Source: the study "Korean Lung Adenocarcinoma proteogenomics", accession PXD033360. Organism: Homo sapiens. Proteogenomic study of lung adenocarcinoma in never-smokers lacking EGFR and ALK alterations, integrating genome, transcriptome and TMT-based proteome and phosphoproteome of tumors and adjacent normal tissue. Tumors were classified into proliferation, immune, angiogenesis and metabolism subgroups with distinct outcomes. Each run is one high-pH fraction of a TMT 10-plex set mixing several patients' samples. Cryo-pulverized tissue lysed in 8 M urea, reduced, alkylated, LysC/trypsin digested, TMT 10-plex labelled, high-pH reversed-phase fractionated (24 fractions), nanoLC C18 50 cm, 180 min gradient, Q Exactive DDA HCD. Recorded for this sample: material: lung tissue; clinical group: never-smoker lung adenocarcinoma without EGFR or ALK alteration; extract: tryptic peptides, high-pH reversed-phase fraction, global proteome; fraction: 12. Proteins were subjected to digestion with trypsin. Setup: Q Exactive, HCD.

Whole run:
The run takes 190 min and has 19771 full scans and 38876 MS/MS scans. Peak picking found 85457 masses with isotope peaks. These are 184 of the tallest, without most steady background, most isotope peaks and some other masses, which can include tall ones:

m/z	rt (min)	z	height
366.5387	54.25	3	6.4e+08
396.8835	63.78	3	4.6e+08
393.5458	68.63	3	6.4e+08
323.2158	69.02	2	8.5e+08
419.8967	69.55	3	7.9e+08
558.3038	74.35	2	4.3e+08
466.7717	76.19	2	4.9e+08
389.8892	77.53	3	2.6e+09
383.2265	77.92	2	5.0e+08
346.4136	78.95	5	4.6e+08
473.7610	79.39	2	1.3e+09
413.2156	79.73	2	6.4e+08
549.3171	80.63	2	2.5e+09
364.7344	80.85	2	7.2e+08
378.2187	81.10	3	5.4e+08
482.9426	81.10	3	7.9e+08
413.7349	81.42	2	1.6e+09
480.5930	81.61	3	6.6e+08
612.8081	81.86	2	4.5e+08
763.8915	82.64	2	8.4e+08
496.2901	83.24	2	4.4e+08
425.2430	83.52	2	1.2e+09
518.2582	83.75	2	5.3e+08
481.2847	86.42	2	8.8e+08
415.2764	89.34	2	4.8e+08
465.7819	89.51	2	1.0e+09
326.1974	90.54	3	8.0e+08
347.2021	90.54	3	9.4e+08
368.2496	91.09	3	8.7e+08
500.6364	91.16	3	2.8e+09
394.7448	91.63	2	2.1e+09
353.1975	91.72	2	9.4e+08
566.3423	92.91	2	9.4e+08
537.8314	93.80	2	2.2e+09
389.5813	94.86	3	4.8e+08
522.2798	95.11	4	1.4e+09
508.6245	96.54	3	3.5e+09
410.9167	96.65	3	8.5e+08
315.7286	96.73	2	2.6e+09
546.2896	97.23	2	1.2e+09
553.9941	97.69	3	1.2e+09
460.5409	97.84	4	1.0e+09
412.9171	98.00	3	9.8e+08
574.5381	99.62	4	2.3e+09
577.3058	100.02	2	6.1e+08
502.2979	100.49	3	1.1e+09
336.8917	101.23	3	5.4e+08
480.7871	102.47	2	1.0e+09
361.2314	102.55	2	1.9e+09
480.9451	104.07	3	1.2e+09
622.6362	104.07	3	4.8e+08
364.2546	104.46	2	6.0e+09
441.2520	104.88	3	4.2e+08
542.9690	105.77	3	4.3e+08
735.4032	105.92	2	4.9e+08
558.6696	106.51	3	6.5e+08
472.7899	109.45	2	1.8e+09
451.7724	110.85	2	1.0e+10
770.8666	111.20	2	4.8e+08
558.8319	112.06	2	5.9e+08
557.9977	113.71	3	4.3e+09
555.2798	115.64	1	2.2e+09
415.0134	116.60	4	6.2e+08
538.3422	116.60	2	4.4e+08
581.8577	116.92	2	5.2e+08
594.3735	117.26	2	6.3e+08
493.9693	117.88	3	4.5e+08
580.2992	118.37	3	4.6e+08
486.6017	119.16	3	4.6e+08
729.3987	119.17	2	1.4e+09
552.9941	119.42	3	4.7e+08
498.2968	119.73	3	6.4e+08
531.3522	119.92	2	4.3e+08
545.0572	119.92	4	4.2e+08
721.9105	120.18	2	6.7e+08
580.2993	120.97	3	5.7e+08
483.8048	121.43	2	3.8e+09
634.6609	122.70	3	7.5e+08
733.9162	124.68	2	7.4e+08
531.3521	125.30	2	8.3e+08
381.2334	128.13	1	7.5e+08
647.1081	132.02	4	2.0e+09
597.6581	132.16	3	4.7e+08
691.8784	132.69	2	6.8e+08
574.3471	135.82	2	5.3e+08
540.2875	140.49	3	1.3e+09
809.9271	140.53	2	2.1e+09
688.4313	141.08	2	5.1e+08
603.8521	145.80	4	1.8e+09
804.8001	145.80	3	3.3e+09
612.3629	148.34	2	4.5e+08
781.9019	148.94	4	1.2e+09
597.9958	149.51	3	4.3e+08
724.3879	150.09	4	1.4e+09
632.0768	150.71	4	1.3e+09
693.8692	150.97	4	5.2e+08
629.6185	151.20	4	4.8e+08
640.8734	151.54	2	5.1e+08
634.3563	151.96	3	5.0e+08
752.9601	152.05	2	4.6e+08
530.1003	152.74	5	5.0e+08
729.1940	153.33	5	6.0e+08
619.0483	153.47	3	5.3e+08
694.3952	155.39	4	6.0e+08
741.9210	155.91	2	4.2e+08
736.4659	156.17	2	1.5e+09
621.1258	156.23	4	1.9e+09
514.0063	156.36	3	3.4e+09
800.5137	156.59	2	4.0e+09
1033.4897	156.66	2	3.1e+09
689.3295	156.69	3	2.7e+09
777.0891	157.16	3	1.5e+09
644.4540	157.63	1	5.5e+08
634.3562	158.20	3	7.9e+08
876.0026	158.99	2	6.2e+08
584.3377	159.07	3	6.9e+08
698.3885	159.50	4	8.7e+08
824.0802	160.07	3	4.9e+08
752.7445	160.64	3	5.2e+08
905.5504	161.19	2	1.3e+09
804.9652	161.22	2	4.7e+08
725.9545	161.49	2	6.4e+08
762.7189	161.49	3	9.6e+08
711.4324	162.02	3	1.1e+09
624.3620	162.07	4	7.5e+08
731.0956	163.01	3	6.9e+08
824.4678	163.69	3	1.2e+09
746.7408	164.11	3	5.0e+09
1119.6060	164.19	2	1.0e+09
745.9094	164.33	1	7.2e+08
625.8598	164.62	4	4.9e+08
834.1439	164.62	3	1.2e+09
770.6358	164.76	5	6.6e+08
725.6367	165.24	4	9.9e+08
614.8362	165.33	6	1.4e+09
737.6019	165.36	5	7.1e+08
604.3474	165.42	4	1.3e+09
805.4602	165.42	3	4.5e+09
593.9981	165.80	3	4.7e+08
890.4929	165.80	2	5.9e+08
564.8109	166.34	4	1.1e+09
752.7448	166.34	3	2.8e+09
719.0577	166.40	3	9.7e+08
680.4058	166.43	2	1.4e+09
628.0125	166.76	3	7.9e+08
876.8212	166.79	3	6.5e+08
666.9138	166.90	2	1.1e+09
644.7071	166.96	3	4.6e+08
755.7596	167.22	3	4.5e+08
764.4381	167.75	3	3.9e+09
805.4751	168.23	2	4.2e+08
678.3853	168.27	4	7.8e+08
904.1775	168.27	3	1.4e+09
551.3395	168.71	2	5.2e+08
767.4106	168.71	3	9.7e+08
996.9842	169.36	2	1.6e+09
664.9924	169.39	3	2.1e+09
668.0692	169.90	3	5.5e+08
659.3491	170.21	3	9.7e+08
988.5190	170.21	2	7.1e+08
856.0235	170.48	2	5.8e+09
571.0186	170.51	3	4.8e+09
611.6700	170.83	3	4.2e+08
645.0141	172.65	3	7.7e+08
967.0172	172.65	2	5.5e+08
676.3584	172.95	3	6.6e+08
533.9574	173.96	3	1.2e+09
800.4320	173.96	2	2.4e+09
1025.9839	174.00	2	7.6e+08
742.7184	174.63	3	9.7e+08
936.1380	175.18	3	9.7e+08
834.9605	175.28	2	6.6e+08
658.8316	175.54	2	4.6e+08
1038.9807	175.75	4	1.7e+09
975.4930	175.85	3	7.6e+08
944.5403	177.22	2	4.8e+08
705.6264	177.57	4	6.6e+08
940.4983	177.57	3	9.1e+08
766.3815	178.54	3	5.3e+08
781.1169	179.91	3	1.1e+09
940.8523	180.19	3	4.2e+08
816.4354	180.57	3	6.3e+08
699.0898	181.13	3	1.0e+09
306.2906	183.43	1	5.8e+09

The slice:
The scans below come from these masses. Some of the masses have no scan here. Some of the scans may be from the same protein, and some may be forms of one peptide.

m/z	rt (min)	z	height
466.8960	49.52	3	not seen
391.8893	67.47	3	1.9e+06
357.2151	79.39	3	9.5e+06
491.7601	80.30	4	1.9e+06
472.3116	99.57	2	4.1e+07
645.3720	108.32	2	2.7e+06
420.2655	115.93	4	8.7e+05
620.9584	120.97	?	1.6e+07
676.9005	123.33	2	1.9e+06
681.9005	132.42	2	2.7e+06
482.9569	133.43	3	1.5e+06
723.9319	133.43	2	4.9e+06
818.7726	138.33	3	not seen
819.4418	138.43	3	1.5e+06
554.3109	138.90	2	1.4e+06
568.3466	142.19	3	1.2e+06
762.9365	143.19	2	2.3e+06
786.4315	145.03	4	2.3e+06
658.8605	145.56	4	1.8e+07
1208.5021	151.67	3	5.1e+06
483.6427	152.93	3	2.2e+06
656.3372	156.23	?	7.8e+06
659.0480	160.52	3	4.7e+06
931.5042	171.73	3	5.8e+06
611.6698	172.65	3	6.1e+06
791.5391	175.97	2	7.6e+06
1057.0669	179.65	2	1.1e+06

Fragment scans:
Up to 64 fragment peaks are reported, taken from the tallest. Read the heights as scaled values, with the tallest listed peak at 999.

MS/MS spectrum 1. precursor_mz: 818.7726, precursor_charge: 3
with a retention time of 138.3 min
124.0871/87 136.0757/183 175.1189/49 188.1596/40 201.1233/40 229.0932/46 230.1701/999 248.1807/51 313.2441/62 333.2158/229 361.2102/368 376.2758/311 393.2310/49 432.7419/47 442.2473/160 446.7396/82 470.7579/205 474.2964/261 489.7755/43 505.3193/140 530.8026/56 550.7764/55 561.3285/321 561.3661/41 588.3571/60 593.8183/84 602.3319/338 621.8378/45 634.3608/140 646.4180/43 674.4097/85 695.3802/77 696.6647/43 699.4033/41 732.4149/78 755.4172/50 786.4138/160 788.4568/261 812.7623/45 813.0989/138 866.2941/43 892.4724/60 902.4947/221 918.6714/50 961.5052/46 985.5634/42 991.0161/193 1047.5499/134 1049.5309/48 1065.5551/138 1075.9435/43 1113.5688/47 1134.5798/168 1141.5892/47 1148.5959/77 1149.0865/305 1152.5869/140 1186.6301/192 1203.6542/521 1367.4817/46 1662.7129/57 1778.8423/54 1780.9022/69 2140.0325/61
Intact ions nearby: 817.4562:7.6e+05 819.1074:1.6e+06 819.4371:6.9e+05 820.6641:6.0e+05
Proposed peptide: [TMT6plex]-MLSLNNYSVPQSTREEK[TMT6plex]
Confidence: 99%
Could also be: none close
Fragment annotation: 136.0757 (Imm-Y), 201.1233 (LS internal), 229.0932 (NN internal), 230.1701 (tag ion), 333.2158 (a1+), 361.2102 (b1+), 376.2758 (y1+), 474.2964 (b2+), 489.7755 (y6++), 505.3193 (y2+), 561.3285 (b3+), 593.8183 (y8-NH3++), 602.3319 (y8++), 634.3608 (y3+), 646.4180 (a4+), 674.4097 (b4+), 695.3802 (y10++), 788.4568 (b5+), 812.7623 (p-H2O+++), 813.0989 (p-NH3+++), 902.4947 (b6+), 961.5052 (y6-NH3+), 991.0161 (y15++), 1047.5499 (y16++), 1065.5551 (b7+), 1134.5798 (b8-H2O+), 1152.5869 (b8+), 1186.6301 (y8-NH3+), 1203.6542 (y8+), 1780.9022 (y13+)

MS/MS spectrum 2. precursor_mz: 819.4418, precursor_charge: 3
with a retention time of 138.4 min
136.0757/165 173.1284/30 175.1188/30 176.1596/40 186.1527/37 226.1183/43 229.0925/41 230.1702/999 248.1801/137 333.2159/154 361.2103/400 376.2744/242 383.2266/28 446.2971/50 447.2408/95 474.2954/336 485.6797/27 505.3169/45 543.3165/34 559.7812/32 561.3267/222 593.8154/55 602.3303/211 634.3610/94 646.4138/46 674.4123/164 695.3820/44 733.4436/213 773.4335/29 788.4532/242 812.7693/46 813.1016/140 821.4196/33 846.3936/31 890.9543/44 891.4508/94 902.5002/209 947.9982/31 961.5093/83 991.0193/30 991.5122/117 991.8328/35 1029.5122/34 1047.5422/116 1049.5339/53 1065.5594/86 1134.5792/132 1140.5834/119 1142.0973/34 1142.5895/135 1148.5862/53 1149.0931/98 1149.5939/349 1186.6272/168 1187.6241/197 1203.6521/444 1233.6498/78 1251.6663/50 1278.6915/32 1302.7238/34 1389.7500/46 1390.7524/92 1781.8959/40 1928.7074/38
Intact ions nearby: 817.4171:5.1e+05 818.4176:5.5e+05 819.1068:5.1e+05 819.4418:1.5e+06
Proposed peptide: [TMT6plex]-MLSLNNYSVPQSTREEK[TMT6plex] selected as M+2
Confidence: 99%
Could also be: none close
Fragment annotation: 136.0757 (Imm-Y), 226.1183 (PQ internal), 229.0925 (NN internal), 230.1702 (tag ion), 333.2159 (a1+), 361.2103 (b1+), 376.2744 (y1+), 446.2971 (a2+), 474.2954 (b2+), 505.3169 (y2+), 543.3165 (b3-H2O+), 561.3267 (b3+), 593.8154 (y8-NH3++), 602.3303 (y8++), 634.3610 (y3+), 646.4138 (a4+), 674.4123 (b4+), 695.3820 (y10++), 773.4335 (y4-NH3+), 788.4532 (b5+), 812.7693 (p-H2O+++), 813.1016 (p-NH3+++), 890.9543 (y13++), 891.4508 (y13++ iso1), 902.5002 (b6+), 961.5093 (y6-NH3+), 991.0193 (y15++), 991.5122 (y15++ iso1), 1047.5422 (y16++), 1065.5594 (b7+), 1134.5792 (b8-H2O+), 1186.6272 (y8-NH3+), 1187.6241 (y8-NH3+ iso1), 1203.6521 (y8+), 1233.6498 (b9-H2O+), 1251.6663 (b9+), 1302.7238 (y9+), 1389.7500 (y10+), 1390.7524 (y10+ iso1)

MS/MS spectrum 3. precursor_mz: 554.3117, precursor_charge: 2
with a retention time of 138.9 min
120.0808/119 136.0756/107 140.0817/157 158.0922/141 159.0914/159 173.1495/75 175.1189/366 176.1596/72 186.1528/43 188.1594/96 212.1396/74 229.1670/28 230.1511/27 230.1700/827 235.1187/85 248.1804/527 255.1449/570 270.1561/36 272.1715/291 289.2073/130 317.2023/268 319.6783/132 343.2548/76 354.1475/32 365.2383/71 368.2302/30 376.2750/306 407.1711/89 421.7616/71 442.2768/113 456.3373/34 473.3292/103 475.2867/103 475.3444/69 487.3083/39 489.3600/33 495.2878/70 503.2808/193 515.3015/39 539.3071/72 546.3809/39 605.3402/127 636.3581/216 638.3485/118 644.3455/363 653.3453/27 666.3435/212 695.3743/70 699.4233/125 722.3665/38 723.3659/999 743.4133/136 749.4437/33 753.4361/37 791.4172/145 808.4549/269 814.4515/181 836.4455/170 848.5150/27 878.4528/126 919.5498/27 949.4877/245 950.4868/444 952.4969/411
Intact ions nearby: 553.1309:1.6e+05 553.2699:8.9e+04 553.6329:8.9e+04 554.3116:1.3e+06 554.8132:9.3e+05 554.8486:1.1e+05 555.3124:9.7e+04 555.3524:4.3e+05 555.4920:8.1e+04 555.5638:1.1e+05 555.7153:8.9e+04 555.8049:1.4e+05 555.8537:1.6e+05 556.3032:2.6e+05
Proposed peptide: [TMT6plex]-SWYGIPR
Confidence: 99%
Could also be: none close
Fragment annotation: 136.0756 (Imm-Y), 158.0922 (y1-NH3+), 159.0914 (Imm-W), 175.1189 (y1+), 230.1700 (tag ion), 255.1449 (y2-NH3+), 272.1715 (y2+), 289.2073 (a1+), 317.2023 (b1+), 368.2302 (y3-NH3+), 407.1711 (WYG internal), 442.2768 (y4+), 475.2867 (a2+), 503.2808 (b2+), 605.3402 (y5+), 638.3485 (a3+), 666.3435 (b3+), 695.3743 (a4+), 723.3659 (b4+), 791.4172 (y6+), 808.4549 (a5+), 836.4455 (b5+)

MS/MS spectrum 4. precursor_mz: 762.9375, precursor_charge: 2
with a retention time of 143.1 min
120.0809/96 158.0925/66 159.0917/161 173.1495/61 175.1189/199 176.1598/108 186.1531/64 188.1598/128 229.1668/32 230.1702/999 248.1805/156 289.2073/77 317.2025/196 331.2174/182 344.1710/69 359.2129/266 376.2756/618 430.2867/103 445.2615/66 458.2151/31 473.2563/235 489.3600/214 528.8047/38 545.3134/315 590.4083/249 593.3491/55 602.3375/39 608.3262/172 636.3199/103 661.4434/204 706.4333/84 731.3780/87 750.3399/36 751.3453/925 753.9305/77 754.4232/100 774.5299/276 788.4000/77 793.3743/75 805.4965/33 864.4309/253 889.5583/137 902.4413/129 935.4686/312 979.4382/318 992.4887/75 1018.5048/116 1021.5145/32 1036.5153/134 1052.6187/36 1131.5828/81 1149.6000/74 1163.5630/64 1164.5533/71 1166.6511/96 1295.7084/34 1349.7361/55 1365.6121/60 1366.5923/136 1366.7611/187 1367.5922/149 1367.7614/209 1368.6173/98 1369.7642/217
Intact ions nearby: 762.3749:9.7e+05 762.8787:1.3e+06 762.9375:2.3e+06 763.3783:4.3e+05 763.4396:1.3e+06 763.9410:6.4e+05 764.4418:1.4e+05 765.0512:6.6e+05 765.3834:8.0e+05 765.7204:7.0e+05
Proposed peptide: [TMT6plex]-ENYDLATLK[TMT6plex]
Confidence: 99%
Could also be: none close
Fragment annotation: 230.1702 (tag ion), 331.2174 (a1+), 359.2129 (b1+), 376.2756 (y1+), 445.2615 (a2+), 473.2563 (b2+), 489.3600 (y2+), 590.4083 (y3+), 608.3262 (a3+), 636.3199 (b3+), 661.4434 (y4+), 751.3453 (b4+), 753.9305 (p-H2O++), 754.4232 (p-NH3++), 774.5299 (y5+), 864.4309 (b5+), 889.5583 (y6+), 935.4686 (b6+), 1018.5048 (b7-H2O+), 1036.5153 (b7+), 1052.6187 (y7+), 1131.5828 (b8-H2O+), 1149.6000 (b8+)

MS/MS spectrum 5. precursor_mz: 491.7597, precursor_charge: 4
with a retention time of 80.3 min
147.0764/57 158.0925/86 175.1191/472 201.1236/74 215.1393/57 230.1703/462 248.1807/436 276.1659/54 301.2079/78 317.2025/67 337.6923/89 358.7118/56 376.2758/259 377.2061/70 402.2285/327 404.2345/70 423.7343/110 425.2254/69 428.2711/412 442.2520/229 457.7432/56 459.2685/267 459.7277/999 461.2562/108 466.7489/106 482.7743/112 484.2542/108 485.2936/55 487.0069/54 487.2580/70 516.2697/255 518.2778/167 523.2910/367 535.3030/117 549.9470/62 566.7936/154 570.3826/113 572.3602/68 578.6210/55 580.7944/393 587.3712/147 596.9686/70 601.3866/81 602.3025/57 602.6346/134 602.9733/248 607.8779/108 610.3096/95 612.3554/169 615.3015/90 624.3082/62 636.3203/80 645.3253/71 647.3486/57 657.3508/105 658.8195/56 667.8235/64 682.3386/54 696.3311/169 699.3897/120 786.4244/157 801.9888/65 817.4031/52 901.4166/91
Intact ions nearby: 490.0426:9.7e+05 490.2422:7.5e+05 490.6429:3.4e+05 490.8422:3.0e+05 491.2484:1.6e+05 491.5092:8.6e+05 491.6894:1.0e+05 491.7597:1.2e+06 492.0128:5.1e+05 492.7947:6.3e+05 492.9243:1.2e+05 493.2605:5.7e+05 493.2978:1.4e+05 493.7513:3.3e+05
Proposed peptide: [TMT6plex]-SSGGREDLESSGLQRR selected as M+1
Confidence: 99%
Could also be: none close
Fragment annotation: 158.0925 (y1-NH3+), 175.1191 (y1+), 230.1703 (tag ion), 317.2025 (b1+), 337.6923 (b5++), 358.7118 (y6++), 402.2285 (y7++), 404.2345 (b2+), 442.2520 (y3-NH3+), 457.7432 (y8-H2O++), 459.7277 (b7++), 461.2562 (b3+), 466.7489 (y8++), 487.0069 (p-H2O++++), 487.2580 (p-NH3++++), 516.2697 (b8++), 518.2778 (b4+), 523.2910 (y9++), 572.3602 (y4+), 580.7944 (b9++), 596.9686 (b15+++), 612.3554 (y5-NH3+), 615.3015 (b10-H2O++), 624.3082 (b10++), 636.3203 (y11-H2O++), 645.3253 (y11++), 657.3508 (b5-NH3+), 658.8195 (b11-H2O++), 667.8235 (b11++), 696.3311 (b12++), 699.3897 (y6-NH3+), 786.4244 (y7-NH3+), 901.4166 (b7-NH3+)

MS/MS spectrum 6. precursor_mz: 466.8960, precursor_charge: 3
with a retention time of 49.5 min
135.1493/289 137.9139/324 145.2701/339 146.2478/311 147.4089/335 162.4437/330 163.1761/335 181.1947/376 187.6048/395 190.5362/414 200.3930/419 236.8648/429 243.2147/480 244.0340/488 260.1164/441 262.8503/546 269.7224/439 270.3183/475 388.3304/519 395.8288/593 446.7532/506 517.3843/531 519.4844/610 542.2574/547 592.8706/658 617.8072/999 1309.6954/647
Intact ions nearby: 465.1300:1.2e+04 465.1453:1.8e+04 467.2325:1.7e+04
Proposed peptide: unassigned

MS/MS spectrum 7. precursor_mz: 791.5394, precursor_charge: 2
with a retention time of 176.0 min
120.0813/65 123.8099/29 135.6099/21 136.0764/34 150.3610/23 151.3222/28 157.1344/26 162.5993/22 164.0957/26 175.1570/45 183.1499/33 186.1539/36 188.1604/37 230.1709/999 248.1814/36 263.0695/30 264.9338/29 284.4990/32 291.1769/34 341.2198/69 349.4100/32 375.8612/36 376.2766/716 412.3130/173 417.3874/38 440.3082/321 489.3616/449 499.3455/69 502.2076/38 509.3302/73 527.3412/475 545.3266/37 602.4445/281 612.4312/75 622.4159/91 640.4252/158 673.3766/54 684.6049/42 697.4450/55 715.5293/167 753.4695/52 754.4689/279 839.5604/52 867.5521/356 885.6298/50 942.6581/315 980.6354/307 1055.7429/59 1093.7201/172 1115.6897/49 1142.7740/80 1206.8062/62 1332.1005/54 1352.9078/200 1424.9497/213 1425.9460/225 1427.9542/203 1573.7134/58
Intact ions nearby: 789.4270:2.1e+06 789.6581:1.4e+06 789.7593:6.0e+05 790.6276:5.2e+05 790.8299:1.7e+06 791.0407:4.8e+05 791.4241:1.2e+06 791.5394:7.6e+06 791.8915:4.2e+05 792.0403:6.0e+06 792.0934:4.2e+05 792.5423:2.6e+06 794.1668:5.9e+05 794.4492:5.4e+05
Proposed peptide: [TMT6plex]-PLSIGGIIILK[TMT6plex]
Confidence: 99%
Could also be: none close
Fragment annotation: 230.1709 (tag ion), 341.2198 (IGGI internal), 376.2766 (y1+), 412.3130 (a2+), 440.3082 (b2+), 489.3616 (y2+), 499.3455 (a3+), 509.3302 (b3-H2O+), 527.3412 (b3+), 602.4445 (y3+), 612.4312 (a4+), 622.4159 (b4-H2O+), 640.4252 (b4+), 697.4450 (b5+), 715.5293 (y4+), 754.4689 (b6+), 839.5604 (a7+), 867.5521 (b7+), 885.6298 (y6+), 942.6581 (y7+), 980.6354 (b8+), 1055.7429 (y8+), 1093.7201 (b9+), 1142.7740 (y9+), 1206.8062 (b10+)

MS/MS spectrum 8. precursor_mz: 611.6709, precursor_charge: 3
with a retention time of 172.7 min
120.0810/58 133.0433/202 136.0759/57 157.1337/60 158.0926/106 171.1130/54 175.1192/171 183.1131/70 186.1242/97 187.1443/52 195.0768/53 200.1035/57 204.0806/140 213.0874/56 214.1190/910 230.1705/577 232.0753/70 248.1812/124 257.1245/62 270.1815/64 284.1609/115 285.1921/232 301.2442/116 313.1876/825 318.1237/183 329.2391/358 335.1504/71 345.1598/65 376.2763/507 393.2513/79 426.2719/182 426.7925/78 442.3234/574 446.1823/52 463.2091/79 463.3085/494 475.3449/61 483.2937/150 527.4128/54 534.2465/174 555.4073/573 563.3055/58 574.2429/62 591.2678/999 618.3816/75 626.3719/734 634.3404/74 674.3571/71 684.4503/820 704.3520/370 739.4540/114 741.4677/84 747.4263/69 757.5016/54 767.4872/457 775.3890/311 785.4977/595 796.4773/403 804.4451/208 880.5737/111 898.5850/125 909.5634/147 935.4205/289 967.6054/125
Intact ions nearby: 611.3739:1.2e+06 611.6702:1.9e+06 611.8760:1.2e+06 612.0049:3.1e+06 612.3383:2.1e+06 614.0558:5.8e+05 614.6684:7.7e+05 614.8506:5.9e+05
Proposed peptide: [TMT6plex]-VLIETLC[Carbamidomethyl]ALGAQC[Carbamidomethyl]R
Confidence: 99%
Could also be: none close
Fragment annotation: 133.0433 (Imm-C(cam)), 158.0926 (y1-NH3+), 171.1130 (LG internal), 175.1192 (y1+), 200.1035 (AQ internal), 204.0806 (C[Carbamidomethyl]A-CO internal), 230.1705 (tag ion), 232.0753 (C[Carbamidomethyl]A internal), 257.1245 (GAQ internal), 301.2442 (a1+), 313.1876 (ALGA internal), 318.1237 (y2-NH3+), 329.2391 (b1+), 335.1504 (y2+), 345.1598 (LC[Carbamidomethyl]A internal), 442.3234 (b2+), 446.1823 (y3-NH3+), 463.2091 (y3+), 527.4128 (a3+), 534.2465 (y4+), 555.4073 (b3+), 574.2429 (y5-NH3+), 591.2678 (y5+), 684.4503 (b4+), 704.3520 (y6+), 757.5016 (a5+), 767.4872 (b5-H2O+), 775.3890 (y7+), 785.4977 (b5+), 880.5737 (b6-H2O+), 898.5850 (b6+), 935.4205 (y8+)

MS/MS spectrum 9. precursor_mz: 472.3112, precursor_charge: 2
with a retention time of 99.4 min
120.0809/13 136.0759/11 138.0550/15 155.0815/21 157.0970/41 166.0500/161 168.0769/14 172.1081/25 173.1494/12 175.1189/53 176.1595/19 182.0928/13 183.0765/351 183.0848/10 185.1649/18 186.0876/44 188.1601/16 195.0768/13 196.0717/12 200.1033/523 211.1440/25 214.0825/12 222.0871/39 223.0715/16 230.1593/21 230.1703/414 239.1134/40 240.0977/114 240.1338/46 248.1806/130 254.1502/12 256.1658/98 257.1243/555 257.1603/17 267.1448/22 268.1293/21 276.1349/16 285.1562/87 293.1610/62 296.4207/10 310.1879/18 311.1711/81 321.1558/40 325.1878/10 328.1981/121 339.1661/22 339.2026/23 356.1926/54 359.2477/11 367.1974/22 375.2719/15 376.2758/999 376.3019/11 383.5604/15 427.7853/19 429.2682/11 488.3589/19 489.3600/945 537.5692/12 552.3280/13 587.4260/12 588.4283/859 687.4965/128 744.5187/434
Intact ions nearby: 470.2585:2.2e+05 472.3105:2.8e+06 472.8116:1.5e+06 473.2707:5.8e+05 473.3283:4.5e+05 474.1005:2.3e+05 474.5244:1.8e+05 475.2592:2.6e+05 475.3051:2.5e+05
Proposed peptide: AQGVVLK[TMT6plex]
Confidence: 98%
Could also be: none close
Fragment annotation: 157.0970 (GV internal), 172.1081 (a2+), 182.0928 (b2-H2O+), 183.0765 (b2-NH3+), 186.0876 (QG internal), 200.1033 (b2+), 230.1703 (tag ion), 239.1134 (b3-H2O+), 240.0977 (b3-NH3+), 256.1658 (GVV internal), 257.1243 (b3+), 285.1562 (QGV internal), 328.1981 (a4+), 339.1661 (b4-NH3+), 356.1926 (b4+), 359.2477 (y1-NH3+), 376.2758 (y1+), 489.3600 (y2+), 588.4283 (y3+), 687.4965 (y4+), 744.5187 (y5+)

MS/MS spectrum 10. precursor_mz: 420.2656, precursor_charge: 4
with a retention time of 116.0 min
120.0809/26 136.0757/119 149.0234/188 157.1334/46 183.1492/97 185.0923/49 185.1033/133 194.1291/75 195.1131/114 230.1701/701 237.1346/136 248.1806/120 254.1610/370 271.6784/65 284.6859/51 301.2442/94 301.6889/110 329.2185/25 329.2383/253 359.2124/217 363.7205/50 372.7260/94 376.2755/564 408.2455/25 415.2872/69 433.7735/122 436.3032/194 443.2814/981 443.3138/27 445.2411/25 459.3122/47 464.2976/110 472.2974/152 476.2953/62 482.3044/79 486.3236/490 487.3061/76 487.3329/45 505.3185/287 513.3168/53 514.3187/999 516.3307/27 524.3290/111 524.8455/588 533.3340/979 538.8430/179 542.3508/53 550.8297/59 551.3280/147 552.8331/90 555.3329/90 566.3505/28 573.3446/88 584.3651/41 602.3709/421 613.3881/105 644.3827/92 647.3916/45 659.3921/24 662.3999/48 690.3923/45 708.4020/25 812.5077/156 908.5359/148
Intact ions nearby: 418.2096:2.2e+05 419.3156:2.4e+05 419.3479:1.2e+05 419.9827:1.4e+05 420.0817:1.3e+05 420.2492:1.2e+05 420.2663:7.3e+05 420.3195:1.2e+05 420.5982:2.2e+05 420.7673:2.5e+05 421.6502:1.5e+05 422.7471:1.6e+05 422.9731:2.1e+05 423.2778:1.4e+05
Proposed peptide: [TMT6plex]-VNAVPRPIPEK[TMT6plex]
Confidence: 99%
Could also be: none close
Fragment annotation: 230.1701 (tag ion), 254.1610 (PR internal), 301.2442 (a1+), 301.6889 (y3++), 329.2383 (b1+), 376.2755 (y1+), 415.2872 (a2+), 433.7735 (b6++), 443.2814 (b2+), 464.2976 (PRPI internal), 476.2953 (y6-NH3++), 482.3044 (b7++), 486.3236 (a3+), 487.3061 (y2-H2O+), 505.3185 (y2+), 514.3187 (b3+), 524.3290 (y7-H2O++), 533.3340 (y7++), 538.8430 (b8++), 584.3651 (y3-H2O+), 602.3709 (y3+), 613.3881 (b4+), 690.3923 (PRPIPE internal), 812.5077 (y5+)

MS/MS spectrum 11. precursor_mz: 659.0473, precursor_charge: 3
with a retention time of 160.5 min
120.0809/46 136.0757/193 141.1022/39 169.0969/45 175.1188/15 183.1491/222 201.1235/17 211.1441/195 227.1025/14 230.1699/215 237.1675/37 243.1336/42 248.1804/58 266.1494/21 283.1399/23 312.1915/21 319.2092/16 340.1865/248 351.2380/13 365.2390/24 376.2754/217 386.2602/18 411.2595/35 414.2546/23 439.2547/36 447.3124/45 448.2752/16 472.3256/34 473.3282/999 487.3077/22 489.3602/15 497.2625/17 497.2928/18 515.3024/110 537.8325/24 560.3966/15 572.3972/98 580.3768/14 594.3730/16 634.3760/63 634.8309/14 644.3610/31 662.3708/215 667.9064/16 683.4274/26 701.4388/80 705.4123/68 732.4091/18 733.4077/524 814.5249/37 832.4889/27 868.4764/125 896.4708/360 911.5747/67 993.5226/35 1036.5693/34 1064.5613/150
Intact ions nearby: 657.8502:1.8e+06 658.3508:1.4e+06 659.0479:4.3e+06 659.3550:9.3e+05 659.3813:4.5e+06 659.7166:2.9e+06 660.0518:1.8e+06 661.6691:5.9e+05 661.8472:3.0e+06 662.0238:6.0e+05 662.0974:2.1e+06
Proposed peptide: [TMT6plex]-PSTFAYPAPLEVPK[TMT6plex]
Confidence: 99%
Could also be: none close
Fragment annotation: 120.0809 (Imm-F), 136.0757 (Imm-Y), 141.1022 (PA-CO internal), 169.0969 (PA internal), 183.1491 (PL-CO internal), 211.1441 (PL internal), 230.1699 (tag ion), 237.1675 (y2++), 243.1336 (LE internal), 266.1494 (PAP internal), 340.1865 (PLE internal), 376.2754 (y1+), 386.2602 (a2+), 414.2546 (b2+), 439.2547 (PLEV internal), 473.3282 (y2+), 487.3077 (a3+), 497.2928 (b3-H2O+), 515.3024 (b3+), 572.3972 (y3+), 634.3760 (a4+), 644.3610 (b4-H2O+), 662.3708 (b4+), 683.4274 (y4-H2O+), 701.4388 (y4+), 705.4123 (a5+), 733.4077 (b5+), 814.5249 (y5+), 868.4764 (a6+), 896.4708 (b6+), 911.5747 (y6+), 993.5226 (b7+), 1036.5693 (a8+), 1064.5613 (b8+)

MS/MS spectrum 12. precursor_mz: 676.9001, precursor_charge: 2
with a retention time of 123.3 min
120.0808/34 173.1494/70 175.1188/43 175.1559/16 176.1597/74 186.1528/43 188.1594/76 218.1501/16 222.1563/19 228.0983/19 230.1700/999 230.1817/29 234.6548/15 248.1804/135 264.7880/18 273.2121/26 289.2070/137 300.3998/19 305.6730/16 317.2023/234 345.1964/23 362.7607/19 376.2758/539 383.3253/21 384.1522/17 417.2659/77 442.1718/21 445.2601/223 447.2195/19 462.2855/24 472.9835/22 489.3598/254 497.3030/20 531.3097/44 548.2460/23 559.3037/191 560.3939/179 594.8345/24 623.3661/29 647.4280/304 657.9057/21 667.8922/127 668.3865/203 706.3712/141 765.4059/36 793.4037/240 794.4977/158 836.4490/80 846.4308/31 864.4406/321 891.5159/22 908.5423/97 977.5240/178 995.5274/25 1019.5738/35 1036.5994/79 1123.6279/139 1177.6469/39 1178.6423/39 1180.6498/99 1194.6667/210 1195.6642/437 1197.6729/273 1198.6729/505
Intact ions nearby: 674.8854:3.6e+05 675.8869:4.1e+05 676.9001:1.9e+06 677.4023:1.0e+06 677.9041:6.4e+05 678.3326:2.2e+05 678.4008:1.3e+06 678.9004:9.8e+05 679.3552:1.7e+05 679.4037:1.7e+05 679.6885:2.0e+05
Proposed peptide: [TMT6plex]-SQNFSALK[TMT6plex]
Confidence: 99%
Could also be: none close
Fragment annotation: 120.0808 (Imm-F), 230.1700 (tag ion), 289.2070 (a1+), 317.2023 (b1+), 376.2758 (y1+), 417.2659 (a2+), 445.2601 (b2+), 489.3598 (y2+), 531.3097 (a3+), 559.3037 (b3+), 560.3939 (y3+), 647.4280 (y4+), 667.8922 (p-H2O++), 668.3865 (p-NH3++), 706.3712 (b4+), 765.4059 (a5+), 793.4037 (b5+), 794.4977 (y5+), 836.4490 (a6+), 846.4308 (b6-H2O+), 864.4406 (b6+), 891.5159 (y6-NH3+), 908.5423 (y6+), 977.5240 (b7+), 1019.5738 (y7-NH3+), 1036.5994 (y7+)

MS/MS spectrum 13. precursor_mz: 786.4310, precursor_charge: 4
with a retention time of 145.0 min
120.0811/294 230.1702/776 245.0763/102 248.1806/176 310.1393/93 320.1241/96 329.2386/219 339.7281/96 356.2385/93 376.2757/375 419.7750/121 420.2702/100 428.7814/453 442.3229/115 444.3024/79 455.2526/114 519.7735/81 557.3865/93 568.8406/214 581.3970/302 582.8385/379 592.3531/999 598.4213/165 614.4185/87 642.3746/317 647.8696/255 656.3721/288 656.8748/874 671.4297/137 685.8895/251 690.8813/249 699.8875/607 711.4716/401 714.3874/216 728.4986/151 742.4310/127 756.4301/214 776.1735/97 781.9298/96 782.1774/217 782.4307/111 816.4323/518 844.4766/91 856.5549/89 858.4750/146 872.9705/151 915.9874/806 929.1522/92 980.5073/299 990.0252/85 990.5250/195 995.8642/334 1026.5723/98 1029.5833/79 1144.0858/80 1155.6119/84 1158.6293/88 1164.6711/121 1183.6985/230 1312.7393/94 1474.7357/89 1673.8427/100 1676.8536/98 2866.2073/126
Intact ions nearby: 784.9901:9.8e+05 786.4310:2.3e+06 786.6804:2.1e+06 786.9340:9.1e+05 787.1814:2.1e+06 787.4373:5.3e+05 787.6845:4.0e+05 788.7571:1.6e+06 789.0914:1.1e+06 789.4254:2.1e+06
Proposed peptide: [TMT6plex]-VLRPPGGGSNFSLGFDEPTEQPVRK[TMT6plex]
Confidence: 99%
Could also be: none close
Fragment annotation: 120.0811 (Imm-F), 230.1702 (tag ion), 245.0763 (DE internal), 320.1241 (GFD internal), 329.2386 (b1+), 339.7281 (b4-NH3++), 356.2385 (y4-NH3++), 376.2757 (y1+), 420.2702 (y5-NH3++), 428.7814 (y5++), 442.3229 (b2+), 581.3970 (b3-NH3+), 582.8385 (b10++), 592.3531 (y8++), 598.4213 (b3+), 614.4185 (y3-NH3+), 656.3721 (b11++), 656.8748 (y9++), 690.8813 (b12-H2O++), 699.8875 (b12++), 711.4716 (y4-NH3+), 714.3874 (y10++), 728.4986 (y4+), 756.4301 (b13++), 781.9298 (p-H2O++++), 782.1774 (p-NH3++++), 782.4307 (p-NH3++++ iso1), 816.4323 (y12++), 856.5549 (y5+), 858.4750 (b15++), 872.9705 (y13++), 915.9874 (b16++), 980.5073 (b17++), 990.0252 (y15++), 990.5250 (y15++ iso1), 1144.0858 (b20++), 1164.6711 (b10+), 1183.6985 (y8+), 1312.7393 (y9+)

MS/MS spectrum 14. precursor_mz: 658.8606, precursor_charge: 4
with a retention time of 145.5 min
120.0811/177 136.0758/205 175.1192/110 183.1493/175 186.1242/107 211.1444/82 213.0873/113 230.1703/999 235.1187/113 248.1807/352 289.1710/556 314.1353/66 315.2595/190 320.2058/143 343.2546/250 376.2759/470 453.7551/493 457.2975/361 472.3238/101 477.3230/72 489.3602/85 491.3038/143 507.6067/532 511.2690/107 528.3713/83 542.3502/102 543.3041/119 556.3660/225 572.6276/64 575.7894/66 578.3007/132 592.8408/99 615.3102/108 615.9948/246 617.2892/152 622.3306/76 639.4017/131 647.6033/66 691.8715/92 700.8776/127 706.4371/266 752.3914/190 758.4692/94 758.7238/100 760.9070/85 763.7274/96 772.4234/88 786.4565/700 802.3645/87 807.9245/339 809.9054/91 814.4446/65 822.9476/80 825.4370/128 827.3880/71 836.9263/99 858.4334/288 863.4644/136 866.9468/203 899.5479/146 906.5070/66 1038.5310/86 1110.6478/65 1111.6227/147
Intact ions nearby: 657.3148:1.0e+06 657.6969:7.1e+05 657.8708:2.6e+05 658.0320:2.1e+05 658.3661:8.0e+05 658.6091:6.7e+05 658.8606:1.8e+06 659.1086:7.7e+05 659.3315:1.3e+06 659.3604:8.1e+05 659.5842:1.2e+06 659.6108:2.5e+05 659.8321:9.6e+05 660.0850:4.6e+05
Proposed peptide: [TMT6plex]-INVTEIPDTLREDQMRDK[TMT6plex] selected as M+1
Confidence: 99%
Could also be: none close
Fragment annotation: 183.1493 (IP-CO internal), 211.1444 (IP internal), 213.0873 (PD internal), 230.1703 (tag ion), 314.1353 (PDT internal), 315.2595 (a1+), 343.2546 (b1+), 376.2759 (y1+), 453.7551 (y5++), 457.2975 (b2+), 491.3038 (y2+), 507.6067 (y10+++), 511.2690 (y6++), 528.3713 (a3+), 556.3660 (b3+), 575.7894 (y7++), 578.3007 (y12+++), 615.9948 (y13+++), 639.4017 (b4-H2O+), 752.3914 (y10-NH3++), 760.9070 (y10++), 763.7274 (y17+++), 786.4565 (b5+), 809.9054 (y11-NH3++), 858.4334 (y12-NH3++), 863.4644 (b13++), 866.9468 (y12++), 899.5479 (b6+), 906.5070 (y5+), 1038.5310 (y15++), 1111.6227 (b8+)

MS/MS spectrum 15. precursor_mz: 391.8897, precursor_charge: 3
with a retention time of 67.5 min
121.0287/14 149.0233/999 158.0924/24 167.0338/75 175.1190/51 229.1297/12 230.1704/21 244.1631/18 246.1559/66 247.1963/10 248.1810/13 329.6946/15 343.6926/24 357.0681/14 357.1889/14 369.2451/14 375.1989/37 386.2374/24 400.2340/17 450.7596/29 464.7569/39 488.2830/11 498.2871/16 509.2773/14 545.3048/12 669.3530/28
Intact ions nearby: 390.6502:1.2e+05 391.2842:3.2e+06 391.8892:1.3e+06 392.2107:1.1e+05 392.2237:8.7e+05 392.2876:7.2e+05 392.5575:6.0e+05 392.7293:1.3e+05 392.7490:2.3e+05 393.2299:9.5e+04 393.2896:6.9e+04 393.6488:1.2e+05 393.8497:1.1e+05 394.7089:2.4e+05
Proposed peptide: [TMT6plex]-RENGLEAR
Confidence: 99%
Could also be: none close
Fragment annotation: 158.0924 (y1-NH3+), 175.1190 (y1+), 229.1297 (y2-NH3+), 230.1704 (tag ion), 246.1559 (y2+), 343.6926 (b4++), 357.1889 (y3-H2O+), 375.1989 (y3+), 400.2340 (b5++), 464.7569 (b6++), 488.2830 (y4+), 498.2871 (b2-NH3+), 545.3048 (y5+), 669.3530 (b4-NH3+)

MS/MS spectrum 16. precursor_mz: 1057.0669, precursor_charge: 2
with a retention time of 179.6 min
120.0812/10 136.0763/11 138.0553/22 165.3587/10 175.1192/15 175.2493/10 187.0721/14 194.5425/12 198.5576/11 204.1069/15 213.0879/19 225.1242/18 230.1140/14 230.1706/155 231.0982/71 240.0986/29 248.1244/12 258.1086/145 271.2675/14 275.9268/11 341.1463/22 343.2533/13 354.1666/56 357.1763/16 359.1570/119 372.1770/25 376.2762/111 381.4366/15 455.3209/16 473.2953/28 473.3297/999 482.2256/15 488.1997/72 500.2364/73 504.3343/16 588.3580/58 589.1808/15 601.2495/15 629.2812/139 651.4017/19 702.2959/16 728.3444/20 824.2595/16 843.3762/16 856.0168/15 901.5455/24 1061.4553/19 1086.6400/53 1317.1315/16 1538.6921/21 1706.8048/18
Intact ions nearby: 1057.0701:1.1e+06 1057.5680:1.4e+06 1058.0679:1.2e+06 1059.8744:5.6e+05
Proposed peptide: [Acetyl]-VTEQEVDAIGQTLVDPK[TMT6plex]
Confidence: 99%
Could also be: none close
Fragment annotation: 187.0721 (DA internal), 213.0879 (DP internal), 225.1242 (b2-H2O+), 230.1140 (QT internal), 230.1706 (tag ion), 231.0982 (TE internal), 240.0986 (EQ-H2O internal), 258.1086 (EQ internal), 341.1463 (TEQ-H2O internal), 354.1666 (b3-H2O+), 357.1763 (QEV internal), 359.1570 (TEQ internal), 372.1770 (b3+), 376.2762 (y1+), 455.3209 (y2-H2O+), 473.3297 (y2+), 482.2256 (b4-H2O+), 488.1997 (TEQE internal), 500.2364 (b4+), 588.3580 (y3+), 629.2812 (b5+), 728.3444 (b6+), 843.3762 (b7+), 1086.6400 (y8+)

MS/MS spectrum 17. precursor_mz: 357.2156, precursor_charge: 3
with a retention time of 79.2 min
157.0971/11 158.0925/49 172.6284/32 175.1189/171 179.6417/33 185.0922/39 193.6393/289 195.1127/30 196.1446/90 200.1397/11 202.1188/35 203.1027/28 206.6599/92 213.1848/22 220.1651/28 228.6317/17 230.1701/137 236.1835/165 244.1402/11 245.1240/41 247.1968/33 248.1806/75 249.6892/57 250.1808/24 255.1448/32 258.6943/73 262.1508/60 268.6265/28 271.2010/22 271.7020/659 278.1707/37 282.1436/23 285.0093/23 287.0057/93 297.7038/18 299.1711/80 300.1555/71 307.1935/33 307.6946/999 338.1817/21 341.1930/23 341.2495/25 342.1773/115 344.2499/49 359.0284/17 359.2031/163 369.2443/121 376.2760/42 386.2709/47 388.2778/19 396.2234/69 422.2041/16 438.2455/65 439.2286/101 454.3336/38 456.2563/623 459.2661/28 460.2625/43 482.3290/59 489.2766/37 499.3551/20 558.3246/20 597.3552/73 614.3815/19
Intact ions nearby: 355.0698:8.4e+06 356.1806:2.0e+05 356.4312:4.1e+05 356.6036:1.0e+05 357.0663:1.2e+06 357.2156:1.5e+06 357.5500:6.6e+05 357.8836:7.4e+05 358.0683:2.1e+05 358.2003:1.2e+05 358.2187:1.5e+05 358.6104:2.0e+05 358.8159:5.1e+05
Proposed peptide: [TMT6plex]-RLDPPSR
Confidence: 99%
Could also be: none close
Fragment annotation: 157.0971 (PS-CO internal), 158.0925 (y1-NH3+), 175.1189 (y1+), 185.0922 (PS internal), 193.6393 (b1++), 195.1127 (PP internal), 228.6317 (y4++), 230.1701 (tag ion), 244.1402 (y2-H2O+), 245.1240 (y2-NH3+), 250.1808 (b2++), 262.1508 (y2+), 282.1436 (PPS internal), 307.6946 (b3++), 341.1930 (y3-H2O+), 342.1773 (y3-NH3+), 359.2031 (y3+), 386.2709 (b1+), 438.2455 (y4-H2O+), 439.2286 (y4-NH3+), 456.2563 (y4+), 482.3290 (b2-NH3+), 499.3551 (b2+), 597.3552 (b3-NH3+), 614.3815 (b3+)

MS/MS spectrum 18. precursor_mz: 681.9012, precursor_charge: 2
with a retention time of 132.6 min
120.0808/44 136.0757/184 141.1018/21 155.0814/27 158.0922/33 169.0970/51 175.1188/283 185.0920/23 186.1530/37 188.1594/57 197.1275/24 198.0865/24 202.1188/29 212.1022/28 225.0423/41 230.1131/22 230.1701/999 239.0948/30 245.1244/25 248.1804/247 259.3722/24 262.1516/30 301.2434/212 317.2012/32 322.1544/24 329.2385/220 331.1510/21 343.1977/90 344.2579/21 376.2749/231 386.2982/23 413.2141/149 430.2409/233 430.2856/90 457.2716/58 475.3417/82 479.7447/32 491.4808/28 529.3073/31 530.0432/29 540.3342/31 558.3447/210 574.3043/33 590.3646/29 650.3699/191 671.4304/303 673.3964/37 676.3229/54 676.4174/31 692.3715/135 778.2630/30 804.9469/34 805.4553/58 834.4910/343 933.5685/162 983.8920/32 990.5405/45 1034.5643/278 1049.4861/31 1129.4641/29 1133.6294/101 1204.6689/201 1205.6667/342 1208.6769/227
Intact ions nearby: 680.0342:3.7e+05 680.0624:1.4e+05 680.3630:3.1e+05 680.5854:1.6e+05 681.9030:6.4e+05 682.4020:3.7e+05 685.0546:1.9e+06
Proposed peptide: [TMT6plex]-VTQLYVPASR
Confidence: 99%
Could also be: none close
Fragment annotation: 136.0757 (Imm-Y), 141.1018 (PA-CO internal), 158.0922 (y1-NH3+), 169.0970 (PA internal), 175.1188 (y1+), 197.1275 (VP internal), 202.1188 (TQ-CO internal), 212.1022 (TQ-H2O internal), 230.1131 (TQ internal), 230.1701 (tag ion), 245.1244 (y2-NH3+), 262.1516 (y2+), 301.2434 (a1+), 329.2385 (b1+), 343.1977 (TQL internal), 413.2141 (y4-NH3+), 430.2409 (y4+), 430.2856 (b2+), 529.3073 (y5+), 540.3342 (b3-H2O+), 558.3447 (b3+), 671.4304 (b4+), 692.3715 (y6+), 805.4553 (y7+), 834.4910 (b5+), 933.5685 (b6+), 1034.5643 (y9+)

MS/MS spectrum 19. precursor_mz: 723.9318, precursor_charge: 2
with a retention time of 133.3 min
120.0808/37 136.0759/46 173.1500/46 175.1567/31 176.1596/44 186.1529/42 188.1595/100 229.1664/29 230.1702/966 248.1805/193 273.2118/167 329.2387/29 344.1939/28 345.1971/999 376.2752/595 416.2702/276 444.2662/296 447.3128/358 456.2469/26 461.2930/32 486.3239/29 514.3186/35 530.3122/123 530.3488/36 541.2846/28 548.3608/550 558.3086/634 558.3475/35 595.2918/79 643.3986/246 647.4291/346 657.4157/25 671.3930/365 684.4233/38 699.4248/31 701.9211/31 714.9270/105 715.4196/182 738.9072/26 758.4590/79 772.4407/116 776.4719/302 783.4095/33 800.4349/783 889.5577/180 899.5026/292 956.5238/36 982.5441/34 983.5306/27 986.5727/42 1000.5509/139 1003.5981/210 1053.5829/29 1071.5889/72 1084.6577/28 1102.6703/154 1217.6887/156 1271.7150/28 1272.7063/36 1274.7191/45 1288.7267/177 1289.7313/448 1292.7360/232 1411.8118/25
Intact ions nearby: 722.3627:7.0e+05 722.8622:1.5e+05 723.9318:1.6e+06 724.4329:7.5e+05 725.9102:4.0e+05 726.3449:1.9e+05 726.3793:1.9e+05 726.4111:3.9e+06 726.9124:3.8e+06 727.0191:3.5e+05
Proposed peptide: [TMT6plex]-DVNLEVTAK[TMT6plex]
Confidence: 99%
Could also be: none close
Fragment annotation: 230.1702 (tag ion), 345.1971 (b1+), 376.2752 (y1+), 416.2702 (a2+), 444.2662 (b2+), 447.3128 (y2+), 456.2469 (VNLE internal), 530.3122 (a3+), 530.3488 (y3-H2O+), 541.2846 (b3-NH3+), 548.3608 (y3+), 558.3086 (b3+), 643.3986 (a4+), 647.4291 (y4+), 671.3930 (b4+), 714.9270 (p-H2O++), 715.4196 (p-NH3++), 758.4590 (y5-H2O+), 772.4407 (a5+), 776.4719 (y5+), 783.4095 (b5-NH3+), 800.4349 (b5+), 889.5577 (y6+), 899.5026 (b6+), 982.5441 (b7-H2O+), 983.5306 (b7-NH3+), 986.5727 (y7-NH3+), 1000.5509 (b7+), 1003.5981 (y7+), 1053.5829 (b8-H2O+), 1071.5889 (b8+), 1084.6577 (y8-H2O+), 1102.6703 (y8+)

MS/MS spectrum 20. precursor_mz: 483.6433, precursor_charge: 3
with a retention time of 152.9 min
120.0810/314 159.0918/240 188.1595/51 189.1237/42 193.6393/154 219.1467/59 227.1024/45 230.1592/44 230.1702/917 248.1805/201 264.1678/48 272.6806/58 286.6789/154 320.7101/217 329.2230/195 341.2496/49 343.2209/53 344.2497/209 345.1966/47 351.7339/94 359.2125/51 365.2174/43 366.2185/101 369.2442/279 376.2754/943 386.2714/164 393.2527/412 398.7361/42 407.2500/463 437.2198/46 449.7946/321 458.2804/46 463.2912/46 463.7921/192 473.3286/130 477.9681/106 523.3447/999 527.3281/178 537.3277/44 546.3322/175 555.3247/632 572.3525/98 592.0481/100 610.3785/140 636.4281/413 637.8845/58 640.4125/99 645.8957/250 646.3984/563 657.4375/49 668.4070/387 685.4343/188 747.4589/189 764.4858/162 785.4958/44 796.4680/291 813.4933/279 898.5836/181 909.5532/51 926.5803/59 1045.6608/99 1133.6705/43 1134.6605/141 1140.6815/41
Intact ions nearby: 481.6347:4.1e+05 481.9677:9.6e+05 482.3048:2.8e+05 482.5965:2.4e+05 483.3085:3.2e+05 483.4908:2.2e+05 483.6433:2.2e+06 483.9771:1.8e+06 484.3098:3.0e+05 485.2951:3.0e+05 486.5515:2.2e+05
Proposed peptide: [TMT6plex]-RWIQLFK[TMT6plex]
Confidence: 99%
Could also be: none close
Fragment annotation: 120.0810 (Imm-F), 159.0918 (Imm-W), 193.6393 (b1++), 230.1702 (tag ion), 286.6789 (b2++), 343.2209 (b3++), 376.2754 (y1+), 386.2714 (b1+), 398.7361 (b4-NH3++), 407.2500 (b4++), 463.7921 (b5++), 477.9681 (p-NH3+++), 523.3447 (y2+), 537.3277 (b6++), 555.3247 (b2-NH3+), 572.3525 (b2+), 636.4281 (y3+), 657.4375 (a3+), 668.4070 (b3-NH3+), 685.4343 (b3+), 747.4589 (y4-NH3+), 764.4858 (y4+), 785.4958 (a4+), 796.4680 (b4-NH3+), 813.4933 (b4+), 898.5836 (a5+), 909.5532 (b5-NH3+), 926.5803 (b5+)

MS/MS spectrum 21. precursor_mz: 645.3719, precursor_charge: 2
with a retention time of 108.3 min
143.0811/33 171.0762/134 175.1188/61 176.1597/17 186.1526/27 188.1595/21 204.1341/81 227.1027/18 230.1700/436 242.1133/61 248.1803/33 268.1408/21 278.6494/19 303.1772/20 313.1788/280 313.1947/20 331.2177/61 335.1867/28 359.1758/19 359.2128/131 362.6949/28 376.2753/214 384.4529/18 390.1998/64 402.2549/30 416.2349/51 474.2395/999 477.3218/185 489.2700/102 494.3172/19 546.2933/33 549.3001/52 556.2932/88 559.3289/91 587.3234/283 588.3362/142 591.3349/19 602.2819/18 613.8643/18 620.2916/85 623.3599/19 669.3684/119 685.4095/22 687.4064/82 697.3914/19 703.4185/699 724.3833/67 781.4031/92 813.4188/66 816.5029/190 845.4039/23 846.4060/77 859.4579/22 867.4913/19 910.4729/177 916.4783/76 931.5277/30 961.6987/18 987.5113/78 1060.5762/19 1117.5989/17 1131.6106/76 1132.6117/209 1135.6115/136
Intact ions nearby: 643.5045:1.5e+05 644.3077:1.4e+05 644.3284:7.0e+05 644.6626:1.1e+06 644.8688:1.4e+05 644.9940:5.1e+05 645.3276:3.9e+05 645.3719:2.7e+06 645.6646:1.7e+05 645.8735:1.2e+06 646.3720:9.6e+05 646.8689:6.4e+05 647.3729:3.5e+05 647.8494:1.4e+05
Proposed peptide: [TMT6plex]-EDIPETK[TMT6plex]
Confidence: 95%
Could also be: none close
Fragment annotation: 227.1027 (PE internal), 230.1700 (tag ion), 331.2177 (a1+), 359.2128 (b1+), 376.2753 (y1+), 474.2395 (b2+), 477.3218 (y2+), 559.3289 (a3+), 587.3234 (b3+), 685.4095 (y4-H2O+), 703.4185 (y4+), 813.4188 (b5+), 816.5029 (y5+), 931.5277 (y6+)

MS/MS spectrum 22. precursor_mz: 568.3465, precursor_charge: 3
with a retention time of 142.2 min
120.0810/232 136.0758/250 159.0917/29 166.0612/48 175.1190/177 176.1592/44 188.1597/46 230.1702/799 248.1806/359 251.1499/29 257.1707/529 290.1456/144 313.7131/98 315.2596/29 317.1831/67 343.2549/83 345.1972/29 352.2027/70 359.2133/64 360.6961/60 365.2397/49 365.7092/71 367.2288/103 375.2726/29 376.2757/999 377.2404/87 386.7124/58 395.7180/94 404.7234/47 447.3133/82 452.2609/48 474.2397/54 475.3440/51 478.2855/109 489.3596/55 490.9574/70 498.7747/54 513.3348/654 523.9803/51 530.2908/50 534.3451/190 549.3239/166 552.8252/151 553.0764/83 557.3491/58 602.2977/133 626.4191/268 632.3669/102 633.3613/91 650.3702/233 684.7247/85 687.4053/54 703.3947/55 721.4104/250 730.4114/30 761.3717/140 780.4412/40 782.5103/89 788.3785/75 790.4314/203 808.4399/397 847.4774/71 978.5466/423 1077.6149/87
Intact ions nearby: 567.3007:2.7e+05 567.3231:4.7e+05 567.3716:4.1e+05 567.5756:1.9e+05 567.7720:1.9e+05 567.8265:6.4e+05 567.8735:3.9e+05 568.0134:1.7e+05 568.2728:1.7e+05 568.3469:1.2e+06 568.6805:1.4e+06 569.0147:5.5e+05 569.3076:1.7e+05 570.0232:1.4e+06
Proposed peptide: [TMT6plex]-FTATASLGVIHK[TMT6plex]
Confidence: 99%
Could also be: none close
Fragment annotation: 120.0810 (Imm-F), 230.1702 (tag ion), 251.1499 (IH internal), 257.1707 (y2++), 313.7131 (y3++), 376.2757 (y1+), 377.2404 (b1+), 478.2855 (b2+), 513.3348 (y2+), 549.3239 (b3+), 626.4191 (y3+), 632.3669 (b4-H2O+), 650.3702 (b4+), 703.3947 (b5-H2O+), 721.4104 (b5+), 780.4412 (a6+), 782.5103 (y5+), 790.4314 (b6-H2O+), 808.4399 (b6+), 978.5466 (b8+), 1077.6149 (b9+)

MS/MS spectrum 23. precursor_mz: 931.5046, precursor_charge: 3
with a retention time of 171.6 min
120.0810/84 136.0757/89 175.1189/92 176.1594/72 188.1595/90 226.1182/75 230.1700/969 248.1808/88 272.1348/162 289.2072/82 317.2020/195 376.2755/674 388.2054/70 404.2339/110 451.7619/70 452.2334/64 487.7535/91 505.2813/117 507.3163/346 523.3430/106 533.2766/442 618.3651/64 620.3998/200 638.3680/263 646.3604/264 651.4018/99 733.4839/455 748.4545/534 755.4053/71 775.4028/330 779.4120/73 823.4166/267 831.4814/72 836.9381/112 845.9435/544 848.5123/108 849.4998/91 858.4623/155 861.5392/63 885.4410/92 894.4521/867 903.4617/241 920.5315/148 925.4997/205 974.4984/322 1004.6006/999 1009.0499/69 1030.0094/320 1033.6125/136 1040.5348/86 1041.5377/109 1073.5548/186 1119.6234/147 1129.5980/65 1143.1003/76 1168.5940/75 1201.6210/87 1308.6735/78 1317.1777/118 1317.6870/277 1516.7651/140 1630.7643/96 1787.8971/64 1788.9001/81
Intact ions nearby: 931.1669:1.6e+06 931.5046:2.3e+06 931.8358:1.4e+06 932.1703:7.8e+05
Proposed peptide: [TMT6plex]-SSEIEQAVQSLDRN[Deamidated]GVDLLMK[TMT6plex] selected as M+1
Confidence: 90%
Could also be: none close
Fragment annotation: 230.1700 (tag ion), 272.1348 (DR internal), 289.2072 (a1+), 317.2020 (b1+), 376.2755 (y1+), 404.2339 (b2+), 505.2813 (a3+), 507.3163 (y2+), 533.2766 (b3+), 618.3651 (a4+), 620.3998 (y3+), 638.3680 (y9++), 646.3604 (b4+), 733.4839 (y4+), 775.4028 (b5+), 831.4814 (y5-NH3+), 836.9381 (b13++), 848.5123 (y5+), 894.4521 (b14++), 903.4617 (b6+), 925.4997 (p-NH3+++), 974.4984 (b7+), 1004.6006 (y7+), 1009.0499 (y16++), 1030.0094 (b17++), 1119.6234 (y8+), 1143.1003 (b19++), 1201.6210 (b9+), 1516.7651 (b12+), 1787.8971 (b14+), 1788.9001 (b14+ iso1)

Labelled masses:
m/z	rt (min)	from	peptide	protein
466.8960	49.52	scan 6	unlabelled	-
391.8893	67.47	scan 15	[TMT6plex]-RENGLEAR	PARP9
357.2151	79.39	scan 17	[TMT6plex]-RLDPPSR	CCAR1
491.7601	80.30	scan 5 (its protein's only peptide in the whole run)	[TMT6plex]-SSGGREDLESSGLQRR selected as M+1	JPT1 (rests on one peptide)
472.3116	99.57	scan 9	AQGVVLK[TMT6plex]	ARPC5L
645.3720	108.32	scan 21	[TMT6plex]-EDIPETK[TMT6plex]	NMI
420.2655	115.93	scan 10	[TMT6plex]-VNAVPRPIPEK[TMT6plex]	TM9SF3
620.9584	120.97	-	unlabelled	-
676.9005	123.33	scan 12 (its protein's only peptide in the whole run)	[TMT6plex]-SQNFSALK[TMT6plex]	CPM (rests on one peptide)
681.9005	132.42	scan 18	[TMT6plex]-VTQLYVPASR	UBE3C
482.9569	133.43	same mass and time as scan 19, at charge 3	[TMT6plex]-DVNLEVTAK[TMT6plex]	NMI
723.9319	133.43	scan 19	[TMT6plex]-DVNLEVTAK[TMT6plex]	NMI
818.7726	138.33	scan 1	[TMT6plex]-MLSLNNYSVPQSTREEK[TMT6plex]	PARP9
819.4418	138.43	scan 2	[TMT6plex]-MLSLNNYSVPQSTREEK[TMT6plex] selected as M+2	PARP9
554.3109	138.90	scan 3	[TMT6plex]-SWYGIPR	GTF2I
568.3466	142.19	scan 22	[TMT6plex]-FTATASLGVIHK[TMT6plex]	PSMD1
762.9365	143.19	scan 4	[TMT6plex]-ENYDLATLK[TMT6plex]	GTF2I (or a close relative)
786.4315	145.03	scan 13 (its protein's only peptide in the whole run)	[TMT6plex]-VLRPPGGGSNFSLGFDEPTEQPVRK[TMT6plex]	JPT1 (rests on one peptide)
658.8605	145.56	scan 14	[TMT6plex]-INVTEIPDTLREDQMRDK[TMT6plex] selected as M+1	NMI
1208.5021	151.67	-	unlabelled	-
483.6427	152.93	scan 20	[TMT6plex]-RWIQLFK[TMT6plex]	UBE3C
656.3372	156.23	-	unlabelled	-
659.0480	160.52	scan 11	[TMT6plex]-PSTFAYPAPLEVPK[TMT6plex]	PSMD1
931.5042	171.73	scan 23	[TMT6plex]-SSEIEQAVQSLDRN[Deamidated]GVDLLMK[TMT6plex] selected as M+1	ARPC5L
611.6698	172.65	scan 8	[TMT6plex]-VLIETLC[Carbamidomethyl]ALGAQC[Carbamidomethyl]R	AHCYL1
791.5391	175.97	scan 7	[TMT6plex]-PLSIGGIIILK[TMT6plex]	PSMD1
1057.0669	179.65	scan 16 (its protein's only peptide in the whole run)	[Acetyl]-VTEQEVDAIGQTLVDPK[TMT6plex]	DOHH (rests on one peptide)

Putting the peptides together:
- Scans 1, 2 and 15: 2 peptides of Protein mono-ADP-ribosyltransferase PARP9 (PARP9, Q8IXQ6). These scans cover residues 489-513 of its 854 residues.
- Scans 3 and 4: 2 peptides of General transcription factor II-I (GTF2I, P78347). These scans cover residues 163-171 and 517-523 of its 998 residues. 1 of the peptides could also come from a close relative.
- Scans 5 and 13: 2 peptides of Jupiter microtubule associated homolog 1 (JPT1, Q9UK76). These scans cover residues 20-44 and 70-85 of its 154 residues.
- Scans 7, 11 and 22: 3 peptides of 26S proteasome non-ATPase regulatory subunit 1 (PSMD1, Q99460). These scans cover residues 402-413, 808-821 and 905-915 of its 953 residues.
- Scans 9 and 23: 2 peptides of Actin-related protein 2/3 complex subunit 5-like protein (ARPC5L, Q9BPX5). These scans cover residues 77-83 and 90-110 of its 153 residues.
- Scans 14, 19 and 21: 3 peptides of N-myc-interactor (NMI, Q13287). These scans cover residues 62-68, 130-138 and 159-176 of its 307 residues.
- Scans 18 and 20: 2 peptides of Ubiquitin-protein ligase E3C (UBE3C, Q15386). These scans cover residues 597-603 and 639-648 of its 1083 residues.